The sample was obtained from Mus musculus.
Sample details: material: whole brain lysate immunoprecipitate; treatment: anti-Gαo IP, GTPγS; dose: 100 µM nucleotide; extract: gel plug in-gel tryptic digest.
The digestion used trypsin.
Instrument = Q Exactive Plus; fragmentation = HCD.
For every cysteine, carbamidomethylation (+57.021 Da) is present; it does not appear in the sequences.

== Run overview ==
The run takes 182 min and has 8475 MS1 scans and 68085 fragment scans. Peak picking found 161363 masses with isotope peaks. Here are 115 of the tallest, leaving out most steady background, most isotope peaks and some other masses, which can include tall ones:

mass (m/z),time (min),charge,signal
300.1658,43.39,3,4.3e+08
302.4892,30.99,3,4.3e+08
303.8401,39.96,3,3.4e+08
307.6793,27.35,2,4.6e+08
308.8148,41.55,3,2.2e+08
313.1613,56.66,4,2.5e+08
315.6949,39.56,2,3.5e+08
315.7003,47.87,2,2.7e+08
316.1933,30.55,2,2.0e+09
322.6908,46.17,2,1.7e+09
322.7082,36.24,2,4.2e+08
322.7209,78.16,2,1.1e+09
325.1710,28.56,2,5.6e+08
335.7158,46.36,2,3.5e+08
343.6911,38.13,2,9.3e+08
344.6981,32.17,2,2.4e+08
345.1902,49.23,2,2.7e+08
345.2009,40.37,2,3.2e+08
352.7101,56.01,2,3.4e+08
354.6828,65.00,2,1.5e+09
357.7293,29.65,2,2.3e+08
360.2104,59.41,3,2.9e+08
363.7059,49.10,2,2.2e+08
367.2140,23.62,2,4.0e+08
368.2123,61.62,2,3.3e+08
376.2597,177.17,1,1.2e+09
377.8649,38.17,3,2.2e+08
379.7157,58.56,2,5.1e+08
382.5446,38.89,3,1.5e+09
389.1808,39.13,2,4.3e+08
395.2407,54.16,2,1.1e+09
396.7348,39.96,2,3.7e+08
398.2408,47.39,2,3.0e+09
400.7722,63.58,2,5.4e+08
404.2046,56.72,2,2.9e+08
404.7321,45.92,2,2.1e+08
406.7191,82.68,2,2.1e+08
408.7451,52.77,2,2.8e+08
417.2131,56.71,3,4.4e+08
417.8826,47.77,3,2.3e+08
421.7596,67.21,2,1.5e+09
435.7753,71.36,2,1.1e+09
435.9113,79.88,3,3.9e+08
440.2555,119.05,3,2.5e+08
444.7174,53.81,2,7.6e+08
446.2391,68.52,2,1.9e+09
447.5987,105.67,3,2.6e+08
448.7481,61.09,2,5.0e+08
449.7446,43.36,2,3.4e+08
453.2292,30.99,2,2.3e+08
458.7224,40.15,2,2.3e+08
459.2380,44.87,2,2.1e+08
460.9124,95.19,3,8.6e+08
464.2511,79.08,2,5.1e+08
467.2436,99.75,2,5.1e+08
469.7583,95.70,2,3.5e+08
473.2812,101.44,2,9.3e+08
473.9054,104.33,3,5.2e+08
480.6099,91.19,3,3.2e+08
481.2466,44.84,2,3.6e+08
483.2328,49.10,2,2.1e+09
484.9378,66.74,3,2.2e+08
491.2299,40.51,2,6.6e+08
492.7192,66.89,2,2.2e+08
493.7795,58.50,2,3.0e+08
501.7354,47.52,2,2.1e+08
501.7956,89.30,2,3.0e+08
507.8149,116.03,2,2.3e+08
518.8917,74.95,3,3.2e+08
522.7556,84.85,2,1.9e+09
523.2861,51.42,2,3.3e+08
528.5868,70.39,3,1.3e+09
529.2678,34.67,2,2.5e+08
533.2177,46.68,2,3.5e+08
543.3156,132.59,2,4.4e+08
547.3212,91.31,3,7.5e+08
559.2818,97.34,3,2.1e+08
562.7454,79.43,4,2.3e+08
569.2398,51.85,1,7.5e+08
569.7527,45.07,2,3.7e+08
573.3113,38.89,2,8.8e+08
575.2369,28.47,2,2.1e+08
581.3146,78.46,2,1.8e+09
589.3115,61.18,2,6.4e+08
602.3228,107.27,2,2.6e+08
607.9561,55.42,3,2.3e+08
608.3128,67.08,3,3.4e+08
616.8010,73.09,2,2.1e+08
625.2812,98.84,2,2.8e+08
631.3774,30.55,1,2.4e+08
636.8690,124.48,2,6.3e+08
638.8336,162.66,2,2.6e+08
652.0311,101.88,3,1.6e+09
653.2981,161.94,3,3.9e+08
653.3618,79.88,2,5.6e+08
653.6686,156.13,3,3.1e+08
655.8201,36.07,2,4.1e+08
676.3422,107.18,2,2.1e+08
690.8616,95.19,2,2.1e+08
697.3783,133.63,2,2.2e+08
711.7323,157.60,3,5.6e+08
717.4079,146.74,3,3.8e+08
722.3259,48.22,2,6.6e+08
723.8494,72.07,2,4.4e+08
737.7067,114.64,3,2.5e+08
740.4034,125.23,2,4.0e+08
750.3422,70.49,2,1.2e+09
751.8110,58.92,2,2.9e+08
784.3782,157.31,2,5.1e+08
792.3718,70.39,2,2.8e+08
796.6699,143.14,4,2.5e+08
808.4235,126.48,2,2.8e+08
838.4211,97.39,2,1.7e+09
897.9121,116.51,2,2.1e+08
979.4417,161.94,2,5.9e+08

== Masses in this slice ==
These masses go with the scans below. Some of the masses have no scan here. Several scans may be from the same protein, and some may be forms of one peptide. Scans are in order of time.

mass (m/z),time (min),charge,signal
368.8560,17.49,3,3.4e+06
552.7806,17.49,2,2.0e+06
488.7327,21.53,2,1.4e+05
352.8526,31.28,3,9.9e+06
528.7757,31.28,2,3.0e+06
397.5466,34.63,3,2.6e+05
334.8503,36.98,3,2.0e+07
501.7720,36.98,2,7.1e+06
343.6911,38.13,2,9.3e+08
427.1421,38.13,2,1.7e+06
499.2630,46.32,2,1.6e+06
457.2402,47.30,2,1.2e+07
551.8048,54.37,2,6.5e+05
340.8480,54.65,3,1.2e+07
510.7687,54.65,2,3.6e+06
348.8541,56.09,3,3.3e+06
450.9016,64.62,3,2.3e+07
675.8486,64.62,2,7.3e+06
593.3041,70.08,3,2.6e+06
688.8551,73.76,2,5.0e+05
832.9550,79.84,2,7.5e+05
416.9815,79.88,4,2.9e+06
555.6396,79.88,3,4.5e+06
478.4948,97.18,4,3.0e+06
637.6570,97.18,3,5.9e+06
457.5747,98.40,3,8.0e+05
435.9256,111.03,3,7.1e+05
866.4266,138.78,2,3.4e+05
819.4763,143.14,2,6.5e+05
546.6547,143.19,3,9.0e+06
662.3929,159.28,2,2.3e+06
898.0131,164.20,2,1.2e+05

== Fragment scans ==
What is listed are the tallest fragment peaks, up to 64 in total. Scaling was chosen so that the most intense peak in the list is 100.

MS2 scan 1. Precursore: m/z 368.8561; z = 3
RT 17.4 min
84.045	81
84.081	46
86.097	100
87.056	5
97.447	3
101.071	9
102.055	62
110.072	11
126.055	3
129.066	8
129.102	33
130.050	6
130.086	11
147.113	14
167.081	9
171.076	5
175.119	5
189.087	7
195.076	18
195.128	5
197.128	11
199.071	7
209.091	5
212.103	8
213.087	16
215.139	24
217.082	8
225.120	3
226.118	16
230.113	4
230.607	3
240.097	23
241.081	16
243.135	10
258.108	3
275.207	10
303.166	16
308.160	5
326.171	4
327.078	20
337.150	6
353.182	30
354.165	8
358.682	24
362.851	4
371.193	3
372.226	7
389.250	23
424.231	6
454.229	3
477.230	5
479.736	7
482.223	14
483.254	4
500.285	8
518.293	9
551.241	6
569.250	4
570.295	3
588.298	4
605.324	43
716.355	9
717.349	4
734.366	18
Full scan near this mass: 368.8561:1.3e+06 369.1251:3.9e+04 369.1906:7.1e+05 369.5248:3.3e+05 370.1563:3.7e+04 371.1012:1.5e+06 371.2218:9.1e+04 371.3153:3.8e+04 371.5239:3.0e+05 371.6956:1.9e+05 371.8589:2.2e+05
Match: QELESENKK, 99%
Source protein: Unconventional myosin-Va (Myo5a, Q99104) (or a close relative)
Assigned peaks:
  84.045 imm. E-18
  84.081 imm. K-17
  86.097 imm. L/I
  87.056 imm. N
  101.071 a1
  102.055 imm. E
  129.102 y1-18
  130.086 y1-17
  147.113 y1
  189.087 int ES-28
  195.128 y3(2+)
  199.071 int ES-18
  215.139 int EL-28
  217.082 int ES
  230.113 a2
  240.097 b2-18
  241.081 b2-17
  243.135 int EL
  258.108 b2
  275.207 y2
  303.166 y5(2+)
  326.171 y8(3+)
  353.182 b3-18
  354.165 b3-17
  358.682 y6-18(2+)
  362.851 p-18(3+)
  371.193 b3
  372.226 y3-17
  389.250 y3
  424.231 y7(2+)
  482.223 b4-18
  500.285 y4-18
  518.293 y4
  588.298 y5-17
  605.324 y5
  716.355 y6-18
  734.366 y6

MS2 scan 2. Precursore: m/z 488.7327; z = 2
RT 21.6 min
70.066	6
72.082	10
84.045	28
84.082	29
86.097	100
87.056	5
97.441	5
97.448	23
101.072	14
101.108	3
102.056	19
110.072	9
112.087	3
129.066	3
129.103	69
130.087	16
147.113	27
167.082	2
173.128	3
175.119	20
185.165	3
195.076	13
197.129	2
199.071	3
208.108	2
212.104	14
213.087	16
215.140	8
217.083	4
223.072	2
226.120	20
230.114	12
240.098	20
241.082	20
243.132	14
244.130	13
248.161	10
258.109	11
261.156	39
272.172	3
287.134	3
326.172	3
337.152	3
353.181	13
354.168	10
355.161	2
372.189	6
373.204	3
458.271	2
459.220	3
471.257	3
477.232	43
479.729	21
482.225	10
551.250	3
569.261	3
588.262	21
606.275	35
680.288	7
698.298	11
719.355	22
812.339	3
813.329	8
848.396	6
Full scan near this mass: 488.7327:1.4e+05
Compared with scan 1, the neutral mass is about 128.10 Da lighter. Shared peaks include that scan's b2 and y1. Shifted by that mass: that scan's y3 to 261.156 (y2 here), y5 to 477.232 (y4 here), y6 to 606.275 (y5 here).
Match: QELESENK, 99%
Source protein: Unconventional myosin-Va (Myo5a, Q99104) (or a close relative)
Assigned peaks:
  84.045 imm. E-18
  84.082 imm. K-17
  86.097 imm. L/I
  87.056 imm. N
  101.072 a1
  101.108 imm. K
  102.056 imm. E
  129.103 y1-18
  130.087 y1-17
  147.113 y1
  199.071 int ES-18
  217.083 int ES
  230.114 a2
  240.098 b2-18
  241.082 b2-17
  244.130 y2-17
  258.109 b2
  261.156 y2
  353.181 b3-18
  354.168 b3-17
  372.189 y3-18
  459.220 y4-18
  477.232 y4
  479.729 p-18(2+)
  482.225 b4-18
  569.261 b5-18
  588.262 y5-18
  606.275 y5
  698.298 b6-18
  719.355 y6
  812.339 b7-18
  813.329 b7-17
  848.396 y7

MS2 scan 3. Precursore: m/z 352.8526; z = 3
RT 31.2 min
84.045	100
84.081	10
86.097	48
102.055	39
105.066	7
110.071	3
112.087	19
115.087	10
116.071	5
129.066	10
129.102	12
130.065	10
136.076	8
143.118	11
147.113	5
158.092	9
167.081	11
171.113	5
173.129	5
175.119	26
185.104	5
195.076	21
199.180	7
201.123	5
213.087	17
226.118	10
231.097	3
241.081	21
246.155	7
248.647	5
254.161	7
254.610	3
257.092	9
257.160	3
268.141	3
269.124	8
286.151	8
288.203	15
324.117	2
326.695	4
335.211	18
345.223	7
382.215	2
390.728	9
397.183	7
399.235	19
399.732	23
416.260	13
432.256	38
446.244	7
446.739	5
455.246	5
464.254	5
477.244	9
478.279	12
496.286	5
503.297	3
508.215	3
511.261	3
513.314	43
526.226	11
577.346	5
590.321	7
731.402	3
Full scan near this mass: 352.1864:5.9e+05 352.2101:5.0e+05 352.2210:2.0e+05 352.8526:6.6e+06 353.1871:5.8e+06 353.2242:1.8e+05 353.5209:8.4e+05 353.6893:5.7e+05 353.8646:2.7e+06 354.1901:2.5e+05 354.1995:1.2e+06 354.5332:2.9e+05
Match: EEERPQIR, 99%
Source protein: Unconventional myosin-Va (Myo5a, Q99104)
Assigned peaks:
  84.045 imm. E-18
  86.097 imm. L/I
  102.055 a1
  112.087 imm. R-17
  158.092 y1-17
  175.119 y1
  226.118 int PQ
  231.097 a2
  241.081 b2-18
  248.647 y4-17(2+)
  254.161 int RP
  257.160 y4(2+)
  268.141 int ER-18
  286.151 int ER
  288.203 y2
  326.695 y5-17(2+)
  335.211 y5(2+)
  390.728 y6-18(2+)
  399.235 y3-17
  399.732 y6(2+)
  416.260 y3
  455.246 y7-18(2+)
  464.254 y7(2+)
  496.286 y4-17
  511.261 int ERPQ
  513.314 y4
  526.226 b4-18

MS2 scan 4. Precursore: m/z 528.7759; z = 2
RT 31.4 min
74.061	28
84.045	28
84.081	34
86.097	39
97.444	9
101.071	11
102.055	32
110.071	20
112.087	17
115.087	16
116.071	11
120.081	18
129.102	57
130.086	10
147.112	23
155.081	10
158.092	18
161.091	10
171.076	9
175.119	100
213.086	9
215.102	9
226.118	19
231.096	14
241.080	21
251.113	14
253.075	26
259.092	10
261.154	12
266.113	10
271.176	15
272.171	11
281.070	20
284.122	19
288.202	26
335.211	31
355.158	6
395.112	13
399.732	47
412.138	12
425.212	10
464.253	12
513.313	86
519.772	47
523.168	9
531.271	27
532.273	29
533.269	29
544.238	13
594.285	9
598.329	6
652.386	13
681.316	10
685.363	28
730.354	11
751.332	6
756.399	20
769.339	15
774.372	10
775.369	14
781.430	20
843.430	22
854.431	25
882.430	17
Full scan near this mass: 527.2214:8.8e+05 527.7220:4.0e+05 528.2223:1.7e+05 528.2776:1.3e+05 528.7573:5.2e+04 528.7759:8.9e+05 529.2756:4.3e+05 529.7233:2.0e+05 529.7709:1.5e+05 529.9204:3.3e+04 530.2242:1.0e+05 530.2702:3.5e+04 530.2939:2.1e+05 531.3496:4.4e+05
Same neutral mass as scan 3, at another charge and at about the same time. The peaks in common include scan 3's y1, y2, y4, y5(2+), y6(2+) and y7(2+).
Match: EEERPQIR, 99%
Source protein: Unconventional myosin-Va (Myo5a, Q99104)
Assigned peaks:
  84.045 imm. E-18
  86.097 imm. L/I
  101.071 imm. Q
  102.055 a1
  112.087 imm. R-17
  158.092 y1-17
  175.119 y1
  226.118 int PQ
  231.096 a2
  241.080 b2-18
  259.092 b2
  271.176 y2-17
  288.202 y2
  335.211 y5(2+)
  399.732 y6(2+)
  464.253 y7(2+)
  513.313 y4
  519.772 p-18(2+)
  544.238 b4
  652.386 y5-17
  751.332 b6-18
  769.339 b6
  781.430 y6-17
  854.431 a7
  882.430 b7

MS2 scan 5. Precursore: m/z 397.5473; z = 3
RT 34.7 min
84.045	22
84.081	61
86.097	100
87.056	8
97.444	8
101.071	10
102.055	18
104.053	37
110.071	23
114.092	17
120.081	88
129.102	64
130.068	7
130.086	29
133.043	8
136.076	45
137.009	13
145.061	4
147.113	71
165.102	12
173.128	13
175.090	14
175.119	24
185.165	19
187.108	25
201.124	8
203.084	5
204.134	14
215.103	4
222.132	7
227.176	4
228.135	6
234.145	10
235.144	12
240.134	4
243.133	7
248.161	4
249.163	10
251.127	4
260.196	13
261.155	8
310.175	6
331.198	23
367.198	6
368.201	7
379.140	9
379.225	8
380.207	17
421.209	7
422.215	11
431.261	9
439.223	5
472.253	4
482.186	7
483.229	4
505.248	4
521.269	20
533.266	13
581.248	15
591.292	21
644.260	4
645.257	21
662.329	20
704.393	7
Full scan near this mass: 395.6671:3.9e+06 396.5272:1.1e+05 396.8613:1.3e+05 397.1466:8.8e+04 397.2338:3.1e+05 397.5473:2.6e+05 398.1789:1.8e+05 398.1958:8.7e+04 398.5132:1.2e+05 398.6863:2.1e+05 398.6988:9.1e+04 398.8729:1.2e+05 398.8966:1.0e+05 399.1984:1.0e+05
Match: unidentified

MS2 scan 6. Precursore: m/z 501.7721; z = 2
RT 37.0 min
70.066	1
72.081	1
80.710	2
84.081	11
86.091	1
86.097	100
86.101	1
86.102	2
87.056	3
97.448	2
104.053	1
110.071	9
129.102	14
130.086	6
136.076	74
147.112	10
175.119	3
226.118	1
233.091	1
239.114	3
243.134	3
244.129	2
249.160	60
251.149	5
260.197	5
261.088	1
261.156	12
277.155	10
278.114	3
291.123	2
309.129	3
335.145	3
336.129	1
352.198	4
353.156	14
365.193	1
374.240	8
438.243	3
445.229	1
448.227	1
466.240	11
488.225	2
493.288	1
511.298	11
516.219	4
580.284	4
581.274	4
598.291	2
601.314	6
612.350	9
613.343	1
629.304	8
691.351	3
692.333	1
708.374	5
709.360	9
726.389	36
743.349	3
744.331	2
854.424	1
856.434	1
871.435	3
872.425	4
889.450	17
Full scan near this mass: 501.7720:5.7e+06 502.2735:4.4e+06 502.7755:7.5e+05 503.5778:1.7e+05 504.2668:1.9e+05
Match: LYNTHLNK, 99%
Source protein: Unconventional myosin-Va (Myo5a, Q99104)
Assigned peaks:
  84.081 imm. K-17
  86.097 imm. L/I
  87.056 imm. N
  110.071 imm. H
  129.102 y1-18
  130.086 y1-17
  136.076 imm. Y
  147.112 y1
  239.114 int TH
  244.129 y2-17
  249.160 a2
  251.149 int HL
  261.156 y2
  277.155 b2
  278.114 int YN
  335.145 int NTH-18
  352.198 int THL
  353.156 int NTH
  365.193 int HLN
  374.240 y3
  445.229 y7(2+)
  466.240 int NTHL
  493.288 y4-18
  511.298 y4
  516.219 int YNTH
  612.350 y5
  629.304 b5
  708.374 y6-18
  709.360 y6-17
  726.389 y6
  856.434 b7
  871.435 y7-18
  872.425 y7-17
  889.450 y7

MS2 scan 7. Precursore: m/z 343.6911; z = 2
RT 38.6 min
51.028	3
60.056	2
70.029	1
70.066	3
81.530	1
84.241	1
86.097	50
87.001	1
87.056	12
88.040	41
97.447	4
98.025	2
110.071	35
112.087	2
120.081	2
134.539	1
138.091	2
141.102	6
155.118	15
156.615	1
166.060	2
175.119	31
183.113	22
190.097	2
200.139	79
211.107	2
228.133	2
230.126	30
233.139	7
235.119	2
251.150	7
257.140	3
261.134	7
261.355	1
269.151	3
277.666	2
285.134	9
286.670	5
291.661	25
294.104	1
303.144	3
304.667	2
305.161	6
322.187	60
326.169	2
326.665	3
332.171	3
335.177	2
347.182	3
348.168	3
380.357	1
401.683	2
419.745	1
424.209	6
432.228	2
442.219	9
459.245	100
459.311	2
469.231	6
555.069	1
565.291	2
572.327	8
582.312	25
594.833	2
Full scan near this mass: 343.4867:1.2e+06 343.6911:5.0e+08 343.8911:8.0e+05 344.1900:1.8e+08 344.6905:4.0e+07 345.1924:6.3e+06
Match: none found

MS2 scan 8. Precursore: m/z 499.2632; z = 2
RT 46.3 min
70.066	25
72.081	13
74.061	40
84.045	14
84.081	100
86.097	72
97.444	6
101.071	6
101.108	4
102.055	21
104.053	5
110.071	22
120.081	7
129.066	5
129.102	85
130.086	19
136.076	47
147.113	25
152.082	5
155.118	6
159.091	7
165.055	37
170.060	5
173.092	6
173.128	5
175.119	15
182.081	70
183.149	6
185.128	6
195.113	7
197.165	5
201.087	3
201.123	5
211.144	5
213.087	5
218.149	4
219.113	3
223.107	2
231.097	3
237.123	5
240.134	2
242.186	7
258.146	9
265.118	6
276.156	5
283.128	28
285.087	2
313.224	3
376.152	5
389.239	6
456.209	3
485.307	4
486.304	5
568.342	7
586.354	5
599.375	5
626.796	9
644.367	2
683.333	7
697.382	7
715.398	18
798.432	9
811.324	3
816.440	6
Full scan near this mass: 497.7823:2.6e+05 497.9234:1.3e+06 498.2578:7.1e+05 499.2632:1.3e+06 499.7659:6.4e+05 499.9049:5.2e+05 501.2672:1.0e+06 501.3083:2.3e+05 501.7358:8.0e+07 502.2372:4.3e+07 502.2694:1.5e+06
Match: KLATATETY, 99%
Source protein: Unconventional myosin-Va (Myo5a, Q99104)
Assigned peaks:
  74.061 imm. T
  84.045 imm. E-18
  84.081 imm. K-17
  86.097 imm. L/I
  101.108 a1
  102.055 imm. E
  136.076 imm. Y
  182.081 y1
  242.186 b2
  265.118 y2-18
  283.128 y2
  313.224 b3
  485.307 b5
  568.342 b6-18
  586.354 b6
  697.382 b7-18
  715.398 b7
  798.432 b8-18
  816.440 b8

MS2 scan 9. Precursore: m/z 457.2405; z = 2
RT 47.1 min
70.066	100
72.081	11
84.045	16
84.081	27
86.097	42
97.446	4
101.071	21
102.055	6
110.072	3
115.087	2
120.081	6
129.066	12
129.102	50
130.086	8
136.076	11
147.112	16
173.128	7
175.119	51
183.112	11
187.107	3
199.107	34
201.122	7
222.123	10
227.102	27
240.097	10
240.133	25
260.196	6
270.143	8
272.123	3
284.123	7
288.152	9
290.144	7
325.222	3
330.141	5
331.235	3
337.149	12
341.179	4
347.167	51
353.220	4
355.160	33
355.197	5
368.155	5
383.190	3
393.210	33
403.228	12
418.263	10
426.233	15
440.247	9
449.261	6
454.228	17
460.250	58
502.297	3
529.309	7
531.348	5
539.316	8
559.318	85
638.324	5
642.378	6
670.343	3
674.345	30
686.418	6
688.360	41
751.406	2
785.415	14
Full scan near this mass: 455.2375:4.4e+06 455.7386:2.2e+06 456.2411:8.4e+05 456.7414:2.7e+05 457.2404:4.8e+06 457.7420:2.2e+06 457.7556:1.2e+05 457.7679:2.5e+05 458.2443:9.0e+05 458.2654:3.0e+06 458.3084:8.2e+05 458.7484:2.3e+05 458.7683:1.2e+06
Match: Q(-17.03)KDVLGDR, 15%; GAPEGVIDR, 10%; something else, 75%
The fragments do not clearly separate these candidates.
Source protein: Unconventional myosin-Va (Myo5a, Q99104), if the peptide is right
Assigned peaks (first sequence):
  72.081 imm. V
  84.045 a1
  84.081 imm. K-17
  86.097 imm. L/I
  175.119 y1
  222.123 b2-18
  240.133 b2
  290.144 y2
  330.141 y3-17
  337.149 b3-18
  347.167 y3
  355.160 b3
  393.210 y7-17(2+)
  426.233 a4
  454.228 b4
  460.250 y4
  559.318 y5
  674.345 y6
  785.415 y7-17

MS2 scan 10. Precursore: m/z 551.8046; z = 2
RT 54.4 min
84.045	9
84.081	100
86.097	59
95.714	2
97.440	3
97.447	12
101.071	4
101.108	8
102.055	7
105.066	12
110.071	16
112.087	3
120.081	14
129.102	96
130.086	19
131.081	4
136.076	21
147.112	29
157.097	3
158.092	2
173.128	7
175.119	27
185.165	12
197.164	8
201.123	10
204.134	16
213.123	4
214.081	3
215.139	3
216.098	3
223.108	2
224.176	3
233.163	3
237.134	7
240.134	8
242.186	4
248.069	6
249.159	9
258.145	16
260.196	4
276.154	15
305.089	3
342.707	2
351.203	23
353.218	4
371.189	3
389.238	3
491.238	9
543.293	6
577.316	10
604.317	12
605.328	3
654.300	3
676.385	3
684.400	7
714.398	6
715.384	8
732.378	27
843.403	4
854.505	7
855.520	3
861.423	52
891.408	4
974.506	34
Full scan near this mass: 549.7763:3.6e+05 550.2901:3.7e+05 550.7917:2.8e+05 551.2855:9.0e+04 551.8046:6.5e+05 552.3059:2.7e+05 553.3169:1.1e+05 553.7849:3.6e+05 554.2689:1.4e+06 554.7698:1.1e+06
Match: KLEQLNAMR, 99%
Source protein: Protein unc-13 homolog A (Unc13a, Q4KUS2)
Assigned peaks:
  84.045 imm. E-18
  84.081 imm. K-17
  86.097 imm. L/I
  101.071 imm. Q
  101.108 a1
  102.055 imm. E
  112.087 imm. R-17
  158.092 y1-17
  175.119 y1
  224.176 b2-18
  242.186 b2
  353.218 b3-18
  371.189 int LEQ
  491.238 y4
  543.293 p-17(2+)
  604.317 y5
  732.378 y6
  861.423 y7
  974.506 y8

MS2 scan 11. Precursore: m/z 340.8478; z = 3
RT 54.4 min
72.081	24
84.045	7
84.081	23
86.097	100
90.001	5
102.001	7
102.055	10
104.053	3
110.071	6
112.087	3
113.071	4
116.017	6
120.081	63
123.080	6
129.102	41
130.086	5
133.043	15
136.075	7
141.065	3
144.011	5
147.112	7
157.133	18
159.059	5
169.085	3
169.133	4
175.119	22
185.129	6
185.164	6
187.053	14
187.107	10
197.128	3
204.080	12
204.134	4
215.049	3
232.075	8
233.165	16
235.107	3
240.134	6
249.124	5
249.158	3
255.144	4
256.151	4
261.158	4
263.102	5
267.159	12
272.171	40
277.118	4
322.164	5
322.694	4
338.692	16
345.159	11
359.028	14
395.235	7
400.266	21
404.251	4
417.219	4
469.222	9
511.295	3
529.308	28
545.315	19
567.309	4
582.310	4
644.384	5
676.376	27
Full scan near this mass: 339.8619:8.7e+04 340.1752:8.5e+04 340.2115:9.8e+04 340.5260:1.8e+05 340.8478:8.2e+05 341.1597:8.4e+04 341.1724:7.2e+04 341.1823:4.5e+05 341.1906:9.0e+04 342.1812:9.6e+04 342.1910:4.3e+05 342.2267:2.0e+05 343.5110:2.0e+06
Match: CALFEKPR, 99%
Source protein: Unconventional myosin-Va (Myo5a, Q99104)
Assigned peaks:
  84.045 imm. E-18
  84.081 imm. K-17
  86.097 imm. L/I
  102.055 imm. E
  112.087 imm. R-17
  120.081 imm. F
  133.043 a1
  157.133 int AL-28
  175.119 y1
  185.129 int AL
  204.080 a2
  232.075 b2
  233.165 int LF-28
  249.124 int FE-28
  255.144 y2-17
  256.151 y4-18(2+)
  261.158 int LF
  272.171 y2
  277.118 int FE
  338.692 y5(2+)
  345.159 b3
  395.235 y6(2+)
  400.266 y3
  511.295 y4-18
  529.308 y4
  676.376 y5

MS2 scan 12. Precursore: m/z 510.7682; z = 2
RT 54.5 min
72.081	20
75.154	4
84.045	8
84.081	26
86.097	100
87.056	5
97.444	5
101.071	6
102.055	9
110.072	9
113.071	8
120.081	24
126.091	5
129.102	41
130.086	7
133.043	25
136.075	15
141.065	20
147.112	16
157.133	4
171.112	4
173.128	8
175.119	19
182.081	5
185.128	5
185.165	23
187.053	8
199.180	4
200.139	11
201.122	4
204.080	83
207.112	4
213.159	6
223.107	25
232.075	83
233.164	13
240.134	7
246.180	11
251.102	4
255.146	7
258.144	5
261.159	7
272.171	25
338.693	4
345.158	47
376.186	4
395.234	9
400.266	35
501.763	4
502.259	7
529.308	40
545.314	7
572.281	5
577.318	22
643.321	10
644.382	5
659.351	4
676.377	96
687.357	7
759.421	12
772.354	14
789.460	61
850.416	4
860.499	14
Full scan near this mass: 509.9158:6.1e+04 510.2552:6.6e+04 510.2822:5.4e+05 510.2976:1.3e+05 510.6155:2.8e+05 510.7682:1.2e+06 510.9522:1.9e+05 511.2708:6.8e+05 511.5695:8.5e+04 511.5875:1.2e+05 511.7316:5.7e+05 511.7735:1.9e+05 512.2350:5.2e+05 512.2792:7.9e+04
The same neutral mass as scan 11, in a different charge state and at about the same time. The peaks in common include that scan's b3, y1, y2, y3, y4, y5, y5(2+) and y6(2+).
Match: CALFEKPR, 99%
Source protein: Unconventional myosin-Va (Myo5a, Q99104)
Assigned peaks:
  84.045 imm. E-18
  84.081 imm. K-17
  86.097 imm. L/I
  102.055 imm. E
  120.081 imm. F
  133.043 a1
  157.133 int AL-28
  175.119 y1
  185.128 int AL
  204.080 a2
  232.075 b2
  233.164 int LF-28
  240.134 int EK-18
  255.146 y2-17
  258.144 int EK
  261.159 int LF
  272.171 y2
  338.693 y5(2+)
  345.158 b3
  395.234 y6(2+)
  400.266 y3
  501.763 p-18(2+)
  502.259 p-17(2+)
  529.308 y4
  659.351 y5-17
  676.377 y5
  789.460 y6
  860.499 y7

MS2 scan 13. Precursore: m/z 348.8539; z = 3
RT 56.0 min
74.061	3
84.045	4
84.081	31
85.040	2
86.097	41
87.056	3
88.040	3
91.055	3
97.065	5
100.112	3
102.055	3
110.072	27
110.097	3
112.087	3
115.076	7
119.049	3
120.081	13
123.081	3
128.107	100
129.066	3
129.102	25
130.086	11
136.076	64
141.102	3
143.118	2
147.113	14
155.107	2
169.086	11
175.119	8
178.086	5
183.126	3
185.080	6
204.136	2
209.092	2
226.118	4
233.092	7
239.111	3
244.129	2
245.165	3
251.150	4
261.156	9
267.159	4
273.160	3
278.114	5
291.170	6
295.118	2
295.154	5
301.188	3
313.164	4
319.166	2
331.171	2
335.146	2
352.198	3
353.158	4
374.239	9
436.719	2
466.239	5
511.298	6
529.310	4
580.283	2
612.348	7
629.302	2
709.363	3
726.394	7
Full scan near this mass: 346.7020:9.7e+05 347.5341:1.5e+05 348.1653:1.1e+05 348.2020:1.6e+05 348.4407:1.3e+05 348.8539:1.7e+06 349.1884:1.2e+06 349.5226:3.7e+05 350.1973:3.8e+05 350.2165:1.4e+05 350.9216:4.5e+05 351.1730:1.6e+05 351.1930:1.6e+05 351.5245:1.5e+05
Relative to scan 6, the neutral mass is about 42.01 Da heavier. Recurring here: that scan's y1, y2, y3, y4, y5 and y6. Moved by the same mass: scan 6's b2 to 319.166.
Match: (+42.01)-LYNTHLNK, 75%; something else, 25%
Source protein: Unconventional myosin-Va (Myo5a, Q99104), if the peptide is right
Assigned peaks:
  74.061 y1(2+)
  84.081 imm. K-17
  86.097 imm. L/I
  87.056 imm. N
  110.072 imm. H
  128.107 a1
  129.102 y1-18
  130.086 y1-17
  136.076 imm. Y
  147.113 y1
  244.129 y2-17
  251.150 int HL
  261.156 y2
  278.114 int YN
  291.170 a2
  319.166 b2
  335.146 int NTH-18
  352.198 int THL
  353.158 int NTH
  374.239 y3
  436.719 y7-17(2+)
  466.239 int NTHL
  511.298 y4
  612.348 y5
  709.363 y6-17
  726.394 y6

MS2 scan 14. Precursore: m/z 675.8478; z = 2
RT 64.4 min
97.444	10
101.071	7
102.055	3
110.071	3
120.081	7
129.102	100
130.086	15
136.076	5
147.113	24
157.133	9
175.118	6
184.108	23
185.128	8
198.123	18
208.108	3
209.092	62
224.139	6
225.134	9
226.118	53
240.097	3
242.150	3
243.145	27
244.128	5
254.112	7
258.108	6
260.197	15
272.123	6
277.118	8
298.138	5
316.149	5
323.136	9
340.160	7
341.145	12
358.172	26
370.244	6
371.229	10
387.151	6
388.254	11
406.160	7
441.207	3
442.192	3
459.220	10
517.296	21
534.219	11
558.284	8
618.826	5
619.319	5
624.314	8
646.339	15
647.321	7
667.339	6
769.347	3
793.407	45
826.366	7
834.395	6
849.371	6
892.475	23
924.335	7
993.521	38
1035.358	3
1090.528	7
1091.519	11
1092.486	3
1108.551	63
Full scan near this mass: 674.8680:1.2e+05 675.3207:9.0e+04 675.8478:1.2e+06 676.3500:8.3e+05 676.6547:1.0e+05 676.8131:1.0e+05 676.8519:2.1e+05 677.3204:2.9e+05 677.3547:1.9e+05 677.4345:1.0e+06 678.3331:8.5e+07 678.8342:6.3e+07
Match: NKDTVFEEQIK, 99%
Source protein: Unconventional myosin-Va (Myo5a, Q99104)
Assigned peaks:
  101.071 imm. Q
  102.055 imm. E
  120.081 imm. F
  129.102 y1-18
  130.086 y1-17
  147.113 y1
  225.134 b2-18
  226.118 b2-17
  240.097 int EQ-18
  242.150 int QI
  243.145 b2
  244.128 int KD
  258.108 int EQ
  260.197 y2
  277.118 int FE
  298.138 int DTV-18
  316.149 int DTV
  340.160 b3-18
  341.145 b3-17
  358.172 b3
  370.244 y3-18
  371.229 y3-17
  387.151 int EEQ
  388.254 y3
  406.160 int FEE
  441.207 b4-18
  442.192 b4-17
  459.220 b4
  517.296 y4
  534.219 int FEEQ
  558.284 b5
  618.826 y10(2+)
  646.339 y5
  667.339 p-17(2+)
  793.407 y6
  834.395 b7
  892.475 y7
  993.521 y8
  1090.528 y9-18
  1108.551 y9

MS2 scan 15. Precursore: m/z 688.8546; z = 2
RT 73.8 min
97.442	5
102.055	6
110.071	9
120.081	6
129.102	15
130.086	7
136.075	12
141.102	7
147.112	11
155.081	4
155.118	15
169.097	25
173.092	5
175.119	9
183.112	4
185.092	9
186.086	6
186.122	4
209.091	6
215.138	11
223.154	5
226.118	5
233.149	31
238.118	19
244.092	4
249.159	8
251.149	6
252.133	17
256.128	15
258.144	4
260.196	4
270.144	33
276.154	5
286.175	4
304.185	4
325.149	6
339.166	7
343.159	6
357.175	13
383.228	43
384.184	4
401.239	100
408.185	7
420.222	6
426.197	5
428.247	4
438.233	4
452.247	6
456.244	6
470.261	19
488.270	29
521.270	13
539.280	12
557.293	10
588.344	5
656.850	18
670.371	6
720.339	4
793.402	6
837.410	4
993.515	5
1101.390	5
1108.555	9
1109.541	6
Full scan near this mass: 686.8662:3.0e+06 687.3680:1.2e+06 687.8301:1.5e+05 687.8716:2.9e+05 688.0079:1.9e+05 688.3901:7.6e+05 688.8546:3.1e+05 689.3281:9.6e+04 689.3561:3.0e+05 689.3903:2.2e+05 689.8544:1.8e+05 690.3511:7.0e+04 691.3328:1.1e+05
Compared with scan 14, this peptide measures about 26.01 Da heavier. Recurring here: scan 14's y1, y2, y6, y8 and y9. Shifted by that mass: scan 14's b3 to 384.184.
Match: (+26.02)-NKDTVFEEQIK, 80%; something else, 20%
Source protein: Unconventional myosin-Va (Myo5a, Q99104), if the peptide is right
Assigned peaks:
  102.055 imm. E
  120.081 imm. F
  129.102 y1-18
  130.086 y1-17
  147.112 y1
  251.149 b2-18
  252.133 b2-17
  260.196 y2
  384.184 b3
  438.233 y7-17(2+)
  488.270 y8-18(2+)
  793.402 y6
  993.515 y8
  1108.555 y9

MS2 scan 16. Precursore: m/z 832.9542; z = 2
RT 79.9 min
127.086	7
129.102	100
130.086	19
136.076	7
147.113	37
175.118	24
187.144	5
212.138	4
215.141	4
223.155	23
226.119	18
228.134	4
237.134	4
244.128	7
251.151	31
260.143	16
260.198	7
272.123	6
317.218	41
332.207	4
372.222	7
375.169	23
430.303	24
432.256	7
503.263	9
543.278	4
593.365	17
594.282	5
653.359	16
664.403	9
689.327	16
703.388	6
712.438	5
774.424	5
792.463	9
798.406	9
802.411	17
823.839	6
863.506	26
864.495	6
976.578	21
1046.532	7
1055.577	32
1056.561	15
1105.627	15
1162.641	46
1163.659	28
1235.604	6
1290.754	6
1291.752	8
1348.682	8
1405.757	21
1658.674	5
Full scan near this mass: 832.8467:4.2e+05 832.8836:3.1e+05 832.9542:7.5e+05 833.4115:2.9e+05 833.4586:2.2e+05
Match: MKDKGEIAQAYIGLK, 99%
Source protein: Unconventional myosin-Va (Myo5a, Q99104)
Assigned peaks:
  129.102 y1-18
  130.086 y1-17
  136.076 imm. Y
  147.113 y1
  244.128 int KD
  260.143 b2
  260.198 y2
  317.218 y3
  372.222 int KDK
  375.169 b3
  430.303 y4
  432.256 y8(2+)
  503.263 b4
  593.365 y5
  664.403 y6
  689.327 b6
  703.388 y13(2+)
  792.463 y7
  802.411 b7
  863.506 y8
  976.578 y9
  1105.627 y10
  1162.641 y11
  1235.604 b11
  1290.754 y12
  1291.752 y12 isotope
  1348.682 b12
  1405.757 y13

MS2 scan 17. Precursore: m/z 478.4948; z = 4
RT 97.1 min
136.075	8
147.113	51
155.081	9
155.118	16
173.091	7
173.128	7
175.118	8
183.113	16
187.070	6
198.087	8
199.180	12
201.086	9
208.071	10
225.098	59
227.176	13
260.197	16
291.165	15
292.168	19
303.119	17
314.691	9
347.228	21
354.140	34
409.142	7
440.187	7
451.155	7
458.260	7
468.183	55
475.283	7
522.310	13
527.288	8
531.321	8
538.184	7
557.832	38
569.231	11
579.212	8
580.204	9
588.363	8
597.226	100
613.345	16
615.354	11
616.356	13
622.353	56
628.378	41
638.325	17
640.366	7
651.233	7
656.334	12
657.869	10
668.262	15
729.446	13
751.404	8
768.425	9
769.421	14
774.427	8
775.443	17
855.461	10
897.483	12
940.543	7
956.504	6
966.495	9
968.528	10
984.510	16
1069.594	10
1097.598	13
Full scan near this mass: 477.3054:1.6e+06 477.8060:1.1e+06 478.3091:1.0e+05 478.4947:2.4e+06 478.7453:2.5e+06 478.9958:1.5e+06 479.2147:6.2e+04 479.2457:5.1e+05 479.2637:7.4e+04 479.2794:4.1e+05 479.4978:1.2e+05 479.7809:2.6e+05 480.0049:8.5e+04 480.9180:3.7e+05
Match: SHENEAEALRGEIQSLK, 99%
Source protein: Unconventional myosin-Va (Myo5a, Q99104)
Assigned peaks:
  147.113 y1
  173.091 int EA-28
  187.070 int GE
  201.086 int EA
  225.098 b2
  260.197 y2
  347.228 y3
  354.140 b3
  440.187 a4
  451.155 b4-17
  458.260 y4-17
  468.183 b4
  475.283 y4
  522.310 y9(2+)
  557.832 y10(2+)
  569.231 a5
  579.212 b5-18
  580.204 b5-17
  597.226 b5
  613.345 y11-18(2+)
  622.353 y11(2+)
  651.233 b6-17
  657.869 y12(2+)
  668.262 b6
  774.427 y7

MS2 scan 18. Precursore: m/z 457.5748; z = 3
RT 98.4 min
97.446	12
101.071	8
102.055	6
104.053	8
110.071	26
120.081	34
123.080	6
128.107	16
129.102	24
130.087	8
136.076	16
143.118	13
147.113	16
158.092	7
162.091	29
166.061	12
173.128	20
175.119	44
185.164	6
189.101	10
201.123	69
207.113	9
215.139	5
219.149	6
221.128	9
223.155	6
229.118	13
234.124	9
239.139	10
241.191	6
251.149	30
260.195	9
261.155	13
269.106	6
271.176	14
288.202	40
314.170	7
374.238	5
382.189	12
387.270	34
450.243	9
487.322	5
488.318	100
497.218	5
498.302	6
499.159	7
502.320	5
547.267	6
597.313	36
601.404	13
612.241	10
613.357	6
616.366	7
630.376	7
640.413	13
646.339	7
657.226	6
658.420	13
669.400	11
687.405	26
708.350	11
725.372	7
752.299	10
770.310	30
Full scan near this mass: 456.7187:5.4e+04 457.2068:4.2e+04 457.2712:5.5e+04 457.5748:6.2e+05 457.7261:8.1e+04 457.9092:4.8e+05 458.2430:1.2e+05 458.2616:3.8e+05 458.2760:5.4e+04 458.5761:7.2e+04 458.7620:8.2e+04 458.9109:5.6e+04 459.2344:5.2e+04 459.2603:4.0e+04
Match: IHMDDTGLTVLR, 99%
Source protein: Protein unc-13 homolog A (Unc13a, Q4KUS2)
Assigned peaks:
  104.053 imm. M
  110.071 imm. H
  158.092 y1-17
  173.128 int TV-28
  175.119 y1
  201.123 int TV
  215.139 int LT
  223.155 a2
  251.149 b2
  269.106 int HM
  271.176 y2-17
  288.202 y2
  382.189 b3
  387.270 y3
  488.318 y4
  497.218 b4
  499.159 int HMDD
  601.404 y5
  612.241 b5
  640.413 y6-18
  658.420 y6
  752.299 b7-18
  770.310 b7

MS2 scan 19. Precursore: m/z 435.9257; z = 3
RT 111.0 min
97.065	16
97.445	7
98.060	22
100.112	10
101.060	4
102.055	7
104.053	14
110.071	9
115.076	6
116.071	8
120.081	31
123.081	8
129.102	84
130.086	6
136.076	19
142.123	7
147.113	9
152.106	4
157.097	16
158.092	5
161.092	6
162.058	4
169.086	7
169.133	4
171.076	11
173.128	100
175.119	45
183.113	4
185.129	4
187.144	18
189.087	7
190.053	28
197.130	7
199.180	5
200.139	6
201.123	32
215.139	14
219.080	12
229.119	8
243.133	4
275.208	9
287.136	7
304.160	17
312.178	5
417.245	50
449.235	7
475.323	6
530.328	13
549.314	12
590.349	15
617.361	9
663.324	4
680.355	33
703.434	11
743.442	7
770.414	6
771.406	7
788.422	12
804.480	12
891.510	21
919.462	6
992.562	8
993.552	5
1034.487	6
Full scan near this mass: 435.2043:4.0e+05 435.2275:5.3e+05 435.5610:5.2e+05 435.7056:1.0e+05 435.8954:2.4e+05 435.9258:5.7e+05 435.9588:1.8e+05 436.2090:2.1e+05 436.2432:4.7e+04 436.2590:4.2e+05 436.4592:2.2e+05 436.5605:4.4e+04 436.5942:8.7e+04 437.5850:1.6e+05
Match: SLLTSTIN(+0.98)SIKK, 99%
Source protein: Unconventional myosin-Va (Myo5a, Q99104)
Assigned peaks:
  129.102 y1-18
  130.086 y1-17
  147.113 y1
  173.128 a2
  183.113 b2-18
  201.123 b2
  275.208 y2
  475.323 y4
  590.349 y5
  703.434 y6
  804.480 y7
  891.510 y8
  992.562 y9

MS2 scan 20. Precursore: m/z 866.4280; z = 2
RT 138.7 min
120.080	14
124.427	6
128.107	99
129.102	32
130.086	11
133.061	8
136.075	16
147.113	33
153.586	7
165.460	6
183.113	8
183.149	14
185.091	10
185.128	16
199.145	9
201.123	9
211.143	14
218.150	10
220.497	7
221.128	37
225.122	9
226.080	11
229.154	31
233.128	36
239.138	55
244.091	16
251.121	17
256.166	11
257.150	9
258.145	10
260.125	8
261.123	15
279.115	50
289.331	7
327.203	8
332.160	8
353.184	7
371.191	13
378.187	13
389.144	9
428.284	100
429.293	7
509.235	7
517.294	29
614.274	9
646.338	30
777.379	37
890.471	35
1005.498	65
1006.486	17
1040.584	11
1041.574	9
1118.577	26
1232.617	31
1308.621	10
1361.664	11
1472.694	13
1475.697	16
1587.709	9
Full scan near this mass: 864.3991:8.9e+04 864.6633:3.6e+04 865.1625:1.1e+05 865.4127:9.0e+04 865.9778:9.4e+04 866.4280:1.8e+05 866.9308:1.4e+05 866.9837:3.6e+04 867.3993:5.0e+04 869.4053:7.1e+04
Match: (+42.01)-LTNENLDLMEQLEK, 85%; something else, 15%
Source protein: a variant or close relative of Unconventional myosin-Va (Myo5a, Q99104)
Assigned peaks:
  128.107 a1
  129.102 y1-18
  130.086 y1-17
  147.113 y1
  226.080 int NE-18
  229.154 a2
  239.138 b2-18
  244.091 int NE
  257.150 b2
  258.145 y2-18
  353.184 b3-18
  371.191 b3
  517.294 y4
  614.274 b5
  646.338 y5
  777.379 y6
  890.471 y7
  1005.498 y8
  1118.577 y9
  1232.617 y10
  1361.664 y11
  1475.697 y12

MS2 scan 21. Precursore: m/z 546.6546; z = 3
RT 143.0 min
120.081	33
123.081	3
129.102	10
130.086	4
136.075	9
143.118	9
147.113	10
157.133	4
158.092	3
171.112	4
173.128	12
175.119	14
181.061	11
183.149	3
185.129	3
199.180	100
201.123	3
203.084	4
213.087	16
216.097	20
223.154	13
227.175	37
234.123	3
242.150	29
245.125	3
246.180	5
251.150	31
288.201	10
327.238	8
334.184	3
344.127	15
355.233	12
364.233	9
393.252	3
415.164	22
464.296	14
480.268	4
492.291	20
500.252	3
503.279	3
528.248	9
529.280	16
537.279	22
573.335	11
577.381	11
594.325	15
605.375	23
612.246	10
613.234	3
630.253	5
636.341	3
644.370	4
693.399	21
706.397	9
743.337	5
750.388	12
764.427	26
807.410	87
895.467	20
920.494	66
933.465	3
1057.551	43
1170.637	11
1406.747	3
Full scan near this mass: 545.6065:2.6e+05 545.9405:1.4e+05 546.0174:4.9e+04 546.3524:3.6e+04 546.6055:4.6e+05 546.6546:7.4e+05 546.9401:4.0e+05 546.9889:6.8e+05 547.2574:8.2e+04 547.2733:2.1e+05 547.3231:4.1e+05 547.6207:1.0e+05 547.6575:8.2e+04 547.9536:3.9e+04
Match: ILAGILHLGNVGFASR, 99%
Source protein: Unconventional myosin-Va (Myo5a, Q99104)
Assigned peaks:
  120.081 imm. F
  143.118 int GI-28
  157.133 int LA-28
  158.092 y1-17
  171.112 int GI
  175.119 y1
  185.129 int LA
  199.180 a2
  223.154 int LH-28
  227.175 b2
  242.150 int LAG
  245.125 y2-17
  251.150 int LH
  327.238 a4
  355.233 b4
  364.233 int ILH
  529.280 y10(2+)
  537.279 y5
  636.341 y6
  706.397 y14(2+)
  750.388 y7
  807.410 y8
  920.494 y9
  1057.551 y10
  1170.637 y11

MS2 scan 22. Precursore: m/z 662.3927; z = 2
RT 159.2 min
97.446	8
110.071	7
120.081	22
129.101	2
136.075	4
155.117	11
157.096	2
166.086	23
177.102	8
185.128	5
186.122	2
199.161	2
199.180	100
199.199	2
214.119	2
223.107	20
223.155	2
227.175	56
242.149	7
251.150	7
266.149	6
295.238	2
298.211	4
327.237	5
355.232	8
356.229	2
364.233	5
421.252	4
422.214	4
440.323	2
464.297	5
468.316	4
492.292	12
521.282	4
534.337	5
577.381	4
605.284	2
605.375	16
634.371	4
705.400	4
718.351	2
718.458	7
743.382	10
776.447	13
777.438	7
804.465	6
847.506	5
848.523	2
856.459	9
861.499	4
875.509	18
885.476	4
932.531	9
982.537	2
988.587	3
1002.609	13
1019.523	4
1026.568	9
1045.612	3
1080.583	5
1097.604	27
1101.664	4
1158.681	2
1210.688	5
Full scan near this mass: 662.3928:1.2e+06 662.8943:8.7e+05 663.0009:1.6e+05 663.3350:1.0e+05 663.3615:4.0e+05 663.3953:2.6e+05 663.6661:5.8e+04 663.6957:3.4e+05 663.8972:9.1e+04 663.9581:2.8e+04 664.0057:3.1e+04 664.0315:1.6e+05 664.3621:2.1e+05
Compared with scan 21, this peptide measures about 314.17 Da lighter. Recurring here: scan 21's b2 and b4. Shifted by that mass: scan 21's y5 to 223.107 (y2 here), y10 to 743.382 (y7 here), y11 to 856.459 (y8 here).
Match: ILAGILHLGNVGF, 99%
Source protein: Unconventional myosin-Va (Myo5a, Q99104)
Assigned peaks:
  110.071 imm. H
  120.081 imm. F
  129.101 int VG-28
  157.096 int VG
  166.086 y1
  185.128 int LA
  186.122 int NV-28
  199.180 a2
  214.119 int NV
  223.107 y2
  223.155 int LH-28
  227.175 b2
  242.149 int LAG
  251.150 int LH
  298.211 b3
  327.237 a4
  355.232 b4
  364.233 int ILH
  421.252 int GILH
  422.214 int HLGN
  440.323 a5
  468.316 b5
  718.458 b7
  743.382 y7
  856.459 y8
  1002.609 b10
  1026.568 y10
  1080.583 y11-17
  1097.604 y11
  1101.664 b11
  1158.681 b12
  1210.688 y12

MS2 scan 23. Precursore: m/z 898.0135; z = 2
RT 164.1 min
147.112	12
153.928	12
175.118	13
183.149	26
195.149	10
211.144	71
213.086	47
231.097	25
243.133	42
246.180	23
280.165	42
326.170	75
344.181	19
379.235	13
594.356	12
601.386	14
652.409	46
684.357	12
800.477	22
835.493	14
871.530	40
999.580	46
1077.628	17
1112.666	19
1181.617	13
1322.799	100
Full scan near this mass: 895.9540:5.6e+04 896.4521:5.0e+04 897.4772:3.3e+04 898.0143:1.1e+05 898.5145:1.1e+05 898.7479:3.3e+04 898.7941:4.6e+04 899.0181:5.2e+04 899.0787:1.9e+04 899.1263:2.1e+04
Match: ETLEPLIQAAQLLQ(+0.98)VK, 90%
Source protein: Unconventional myosin-Va (Myo5a, Q99104)
Assigned peaks:
  147.112 y1
  183.149 int PL-28
  211.144 int PL
  213.086 b2-18
  231.097 b2
  243.133 int LE
  246.180 y2
  326.170 b3-18
  344.181 b3
  594.356 int PLIQAA
  601.386 y5
  800.477 y7
  871.530 y8
  999.580 y9
  1112.666 y10
  1322.799 y12

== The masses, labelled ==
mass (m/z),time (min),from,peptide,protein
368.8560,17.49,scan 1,QELESENKK,Myo5a (or a close relative)
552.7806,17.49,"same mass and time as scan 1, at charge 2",QELESENKK,Myo5a (or a close relative)
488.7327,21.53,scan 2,QELESENK,Myo5a (or a close relative)
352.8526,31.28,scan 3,EEERPQIR,Myo5a
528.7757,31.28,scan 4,EEERPQIR,Myo5a
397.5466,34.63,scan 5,not assigned,-
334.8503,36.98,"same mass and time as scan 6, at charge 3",LYNTHLNK,Myo5a
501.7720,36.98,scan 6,LYNTHLNK,Myo5a
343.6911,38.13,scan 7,not assigned,-
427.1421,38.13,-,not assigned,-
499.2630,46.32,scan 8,KLATATETY,Myo5a
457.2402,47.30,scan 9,Q(-17.03)KDVLGDR (only a guess),"Myo5a, if the peptide is right"
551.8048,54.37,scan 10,KLEQLNAMR,Unc13a
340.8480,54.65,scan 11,CALFEKPR,Myo5a
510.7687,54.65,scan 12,CALFEKPR,Myo5a
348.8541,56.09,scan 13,(+42.01)-LYNTHLNK (uncertain),"Myo5a, if the peptide is right"
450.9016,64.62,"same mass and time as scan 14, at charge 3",NKDTVFEEQIK,Myo5a
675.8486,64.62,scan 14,NKDTVFEEQIK,Myo5a
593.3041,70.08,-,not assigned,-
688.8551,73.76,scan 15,(+26.02)-NKDTVFEEQIK (uncertain),"Myo5a, if the peptide is right"
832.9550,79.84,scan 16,MKDKGEIAQAYIGLK,Myo5a
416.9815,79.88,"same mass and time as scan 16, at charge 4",MKDKGEIAQAYIGLK,Myo5a
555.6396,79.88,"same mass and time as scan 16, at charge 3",MKDKGEIAQAYIGLK,Myo5a
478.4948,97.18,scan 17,SHENEAEALRGEIQSLK,Myo5a
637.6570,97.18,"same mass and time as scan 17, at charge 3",SHENEAEALRGEIQSLK,Myo5a
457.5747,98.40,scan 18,IHMDDTGLTVLR,Unc13a
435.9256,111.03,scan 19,SLLTSTIN(+0.98)SIKK,Myo5a
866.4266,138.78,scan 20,(+42.01)-LTNENLDLMEQLEK,a variant or close relative of Myo5a
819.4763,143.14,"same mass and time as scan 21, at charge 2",ILAGILHLGNVGFASR,Myo5a
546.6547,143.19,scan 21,ILAGILHLGNVGFASR,Myo5a
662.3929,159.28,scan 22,ILAGILHLGNVGF,Myo5a
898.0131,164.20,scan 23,ETLEPLIQAAQLLQ(+0.98)VK,Myo5a

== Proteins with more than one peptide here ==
- Scans 1, 2, 3, 4, 6, 8, 11, 12, 14, 16, 17, 19, 20, 21, 22 and 23: 14 peptides of Unconventional myosin-Va (Myo5a, Q99104) or of its close relatives. Scans 9, 13 and 15 may belong here too.
- Scans 10 and 18: 2 peptides of Protein unc-13 homolog A (Unc13a, Q4KUS2). These scans cover residues 144-152 and 1668-1679 of its 1712 residues.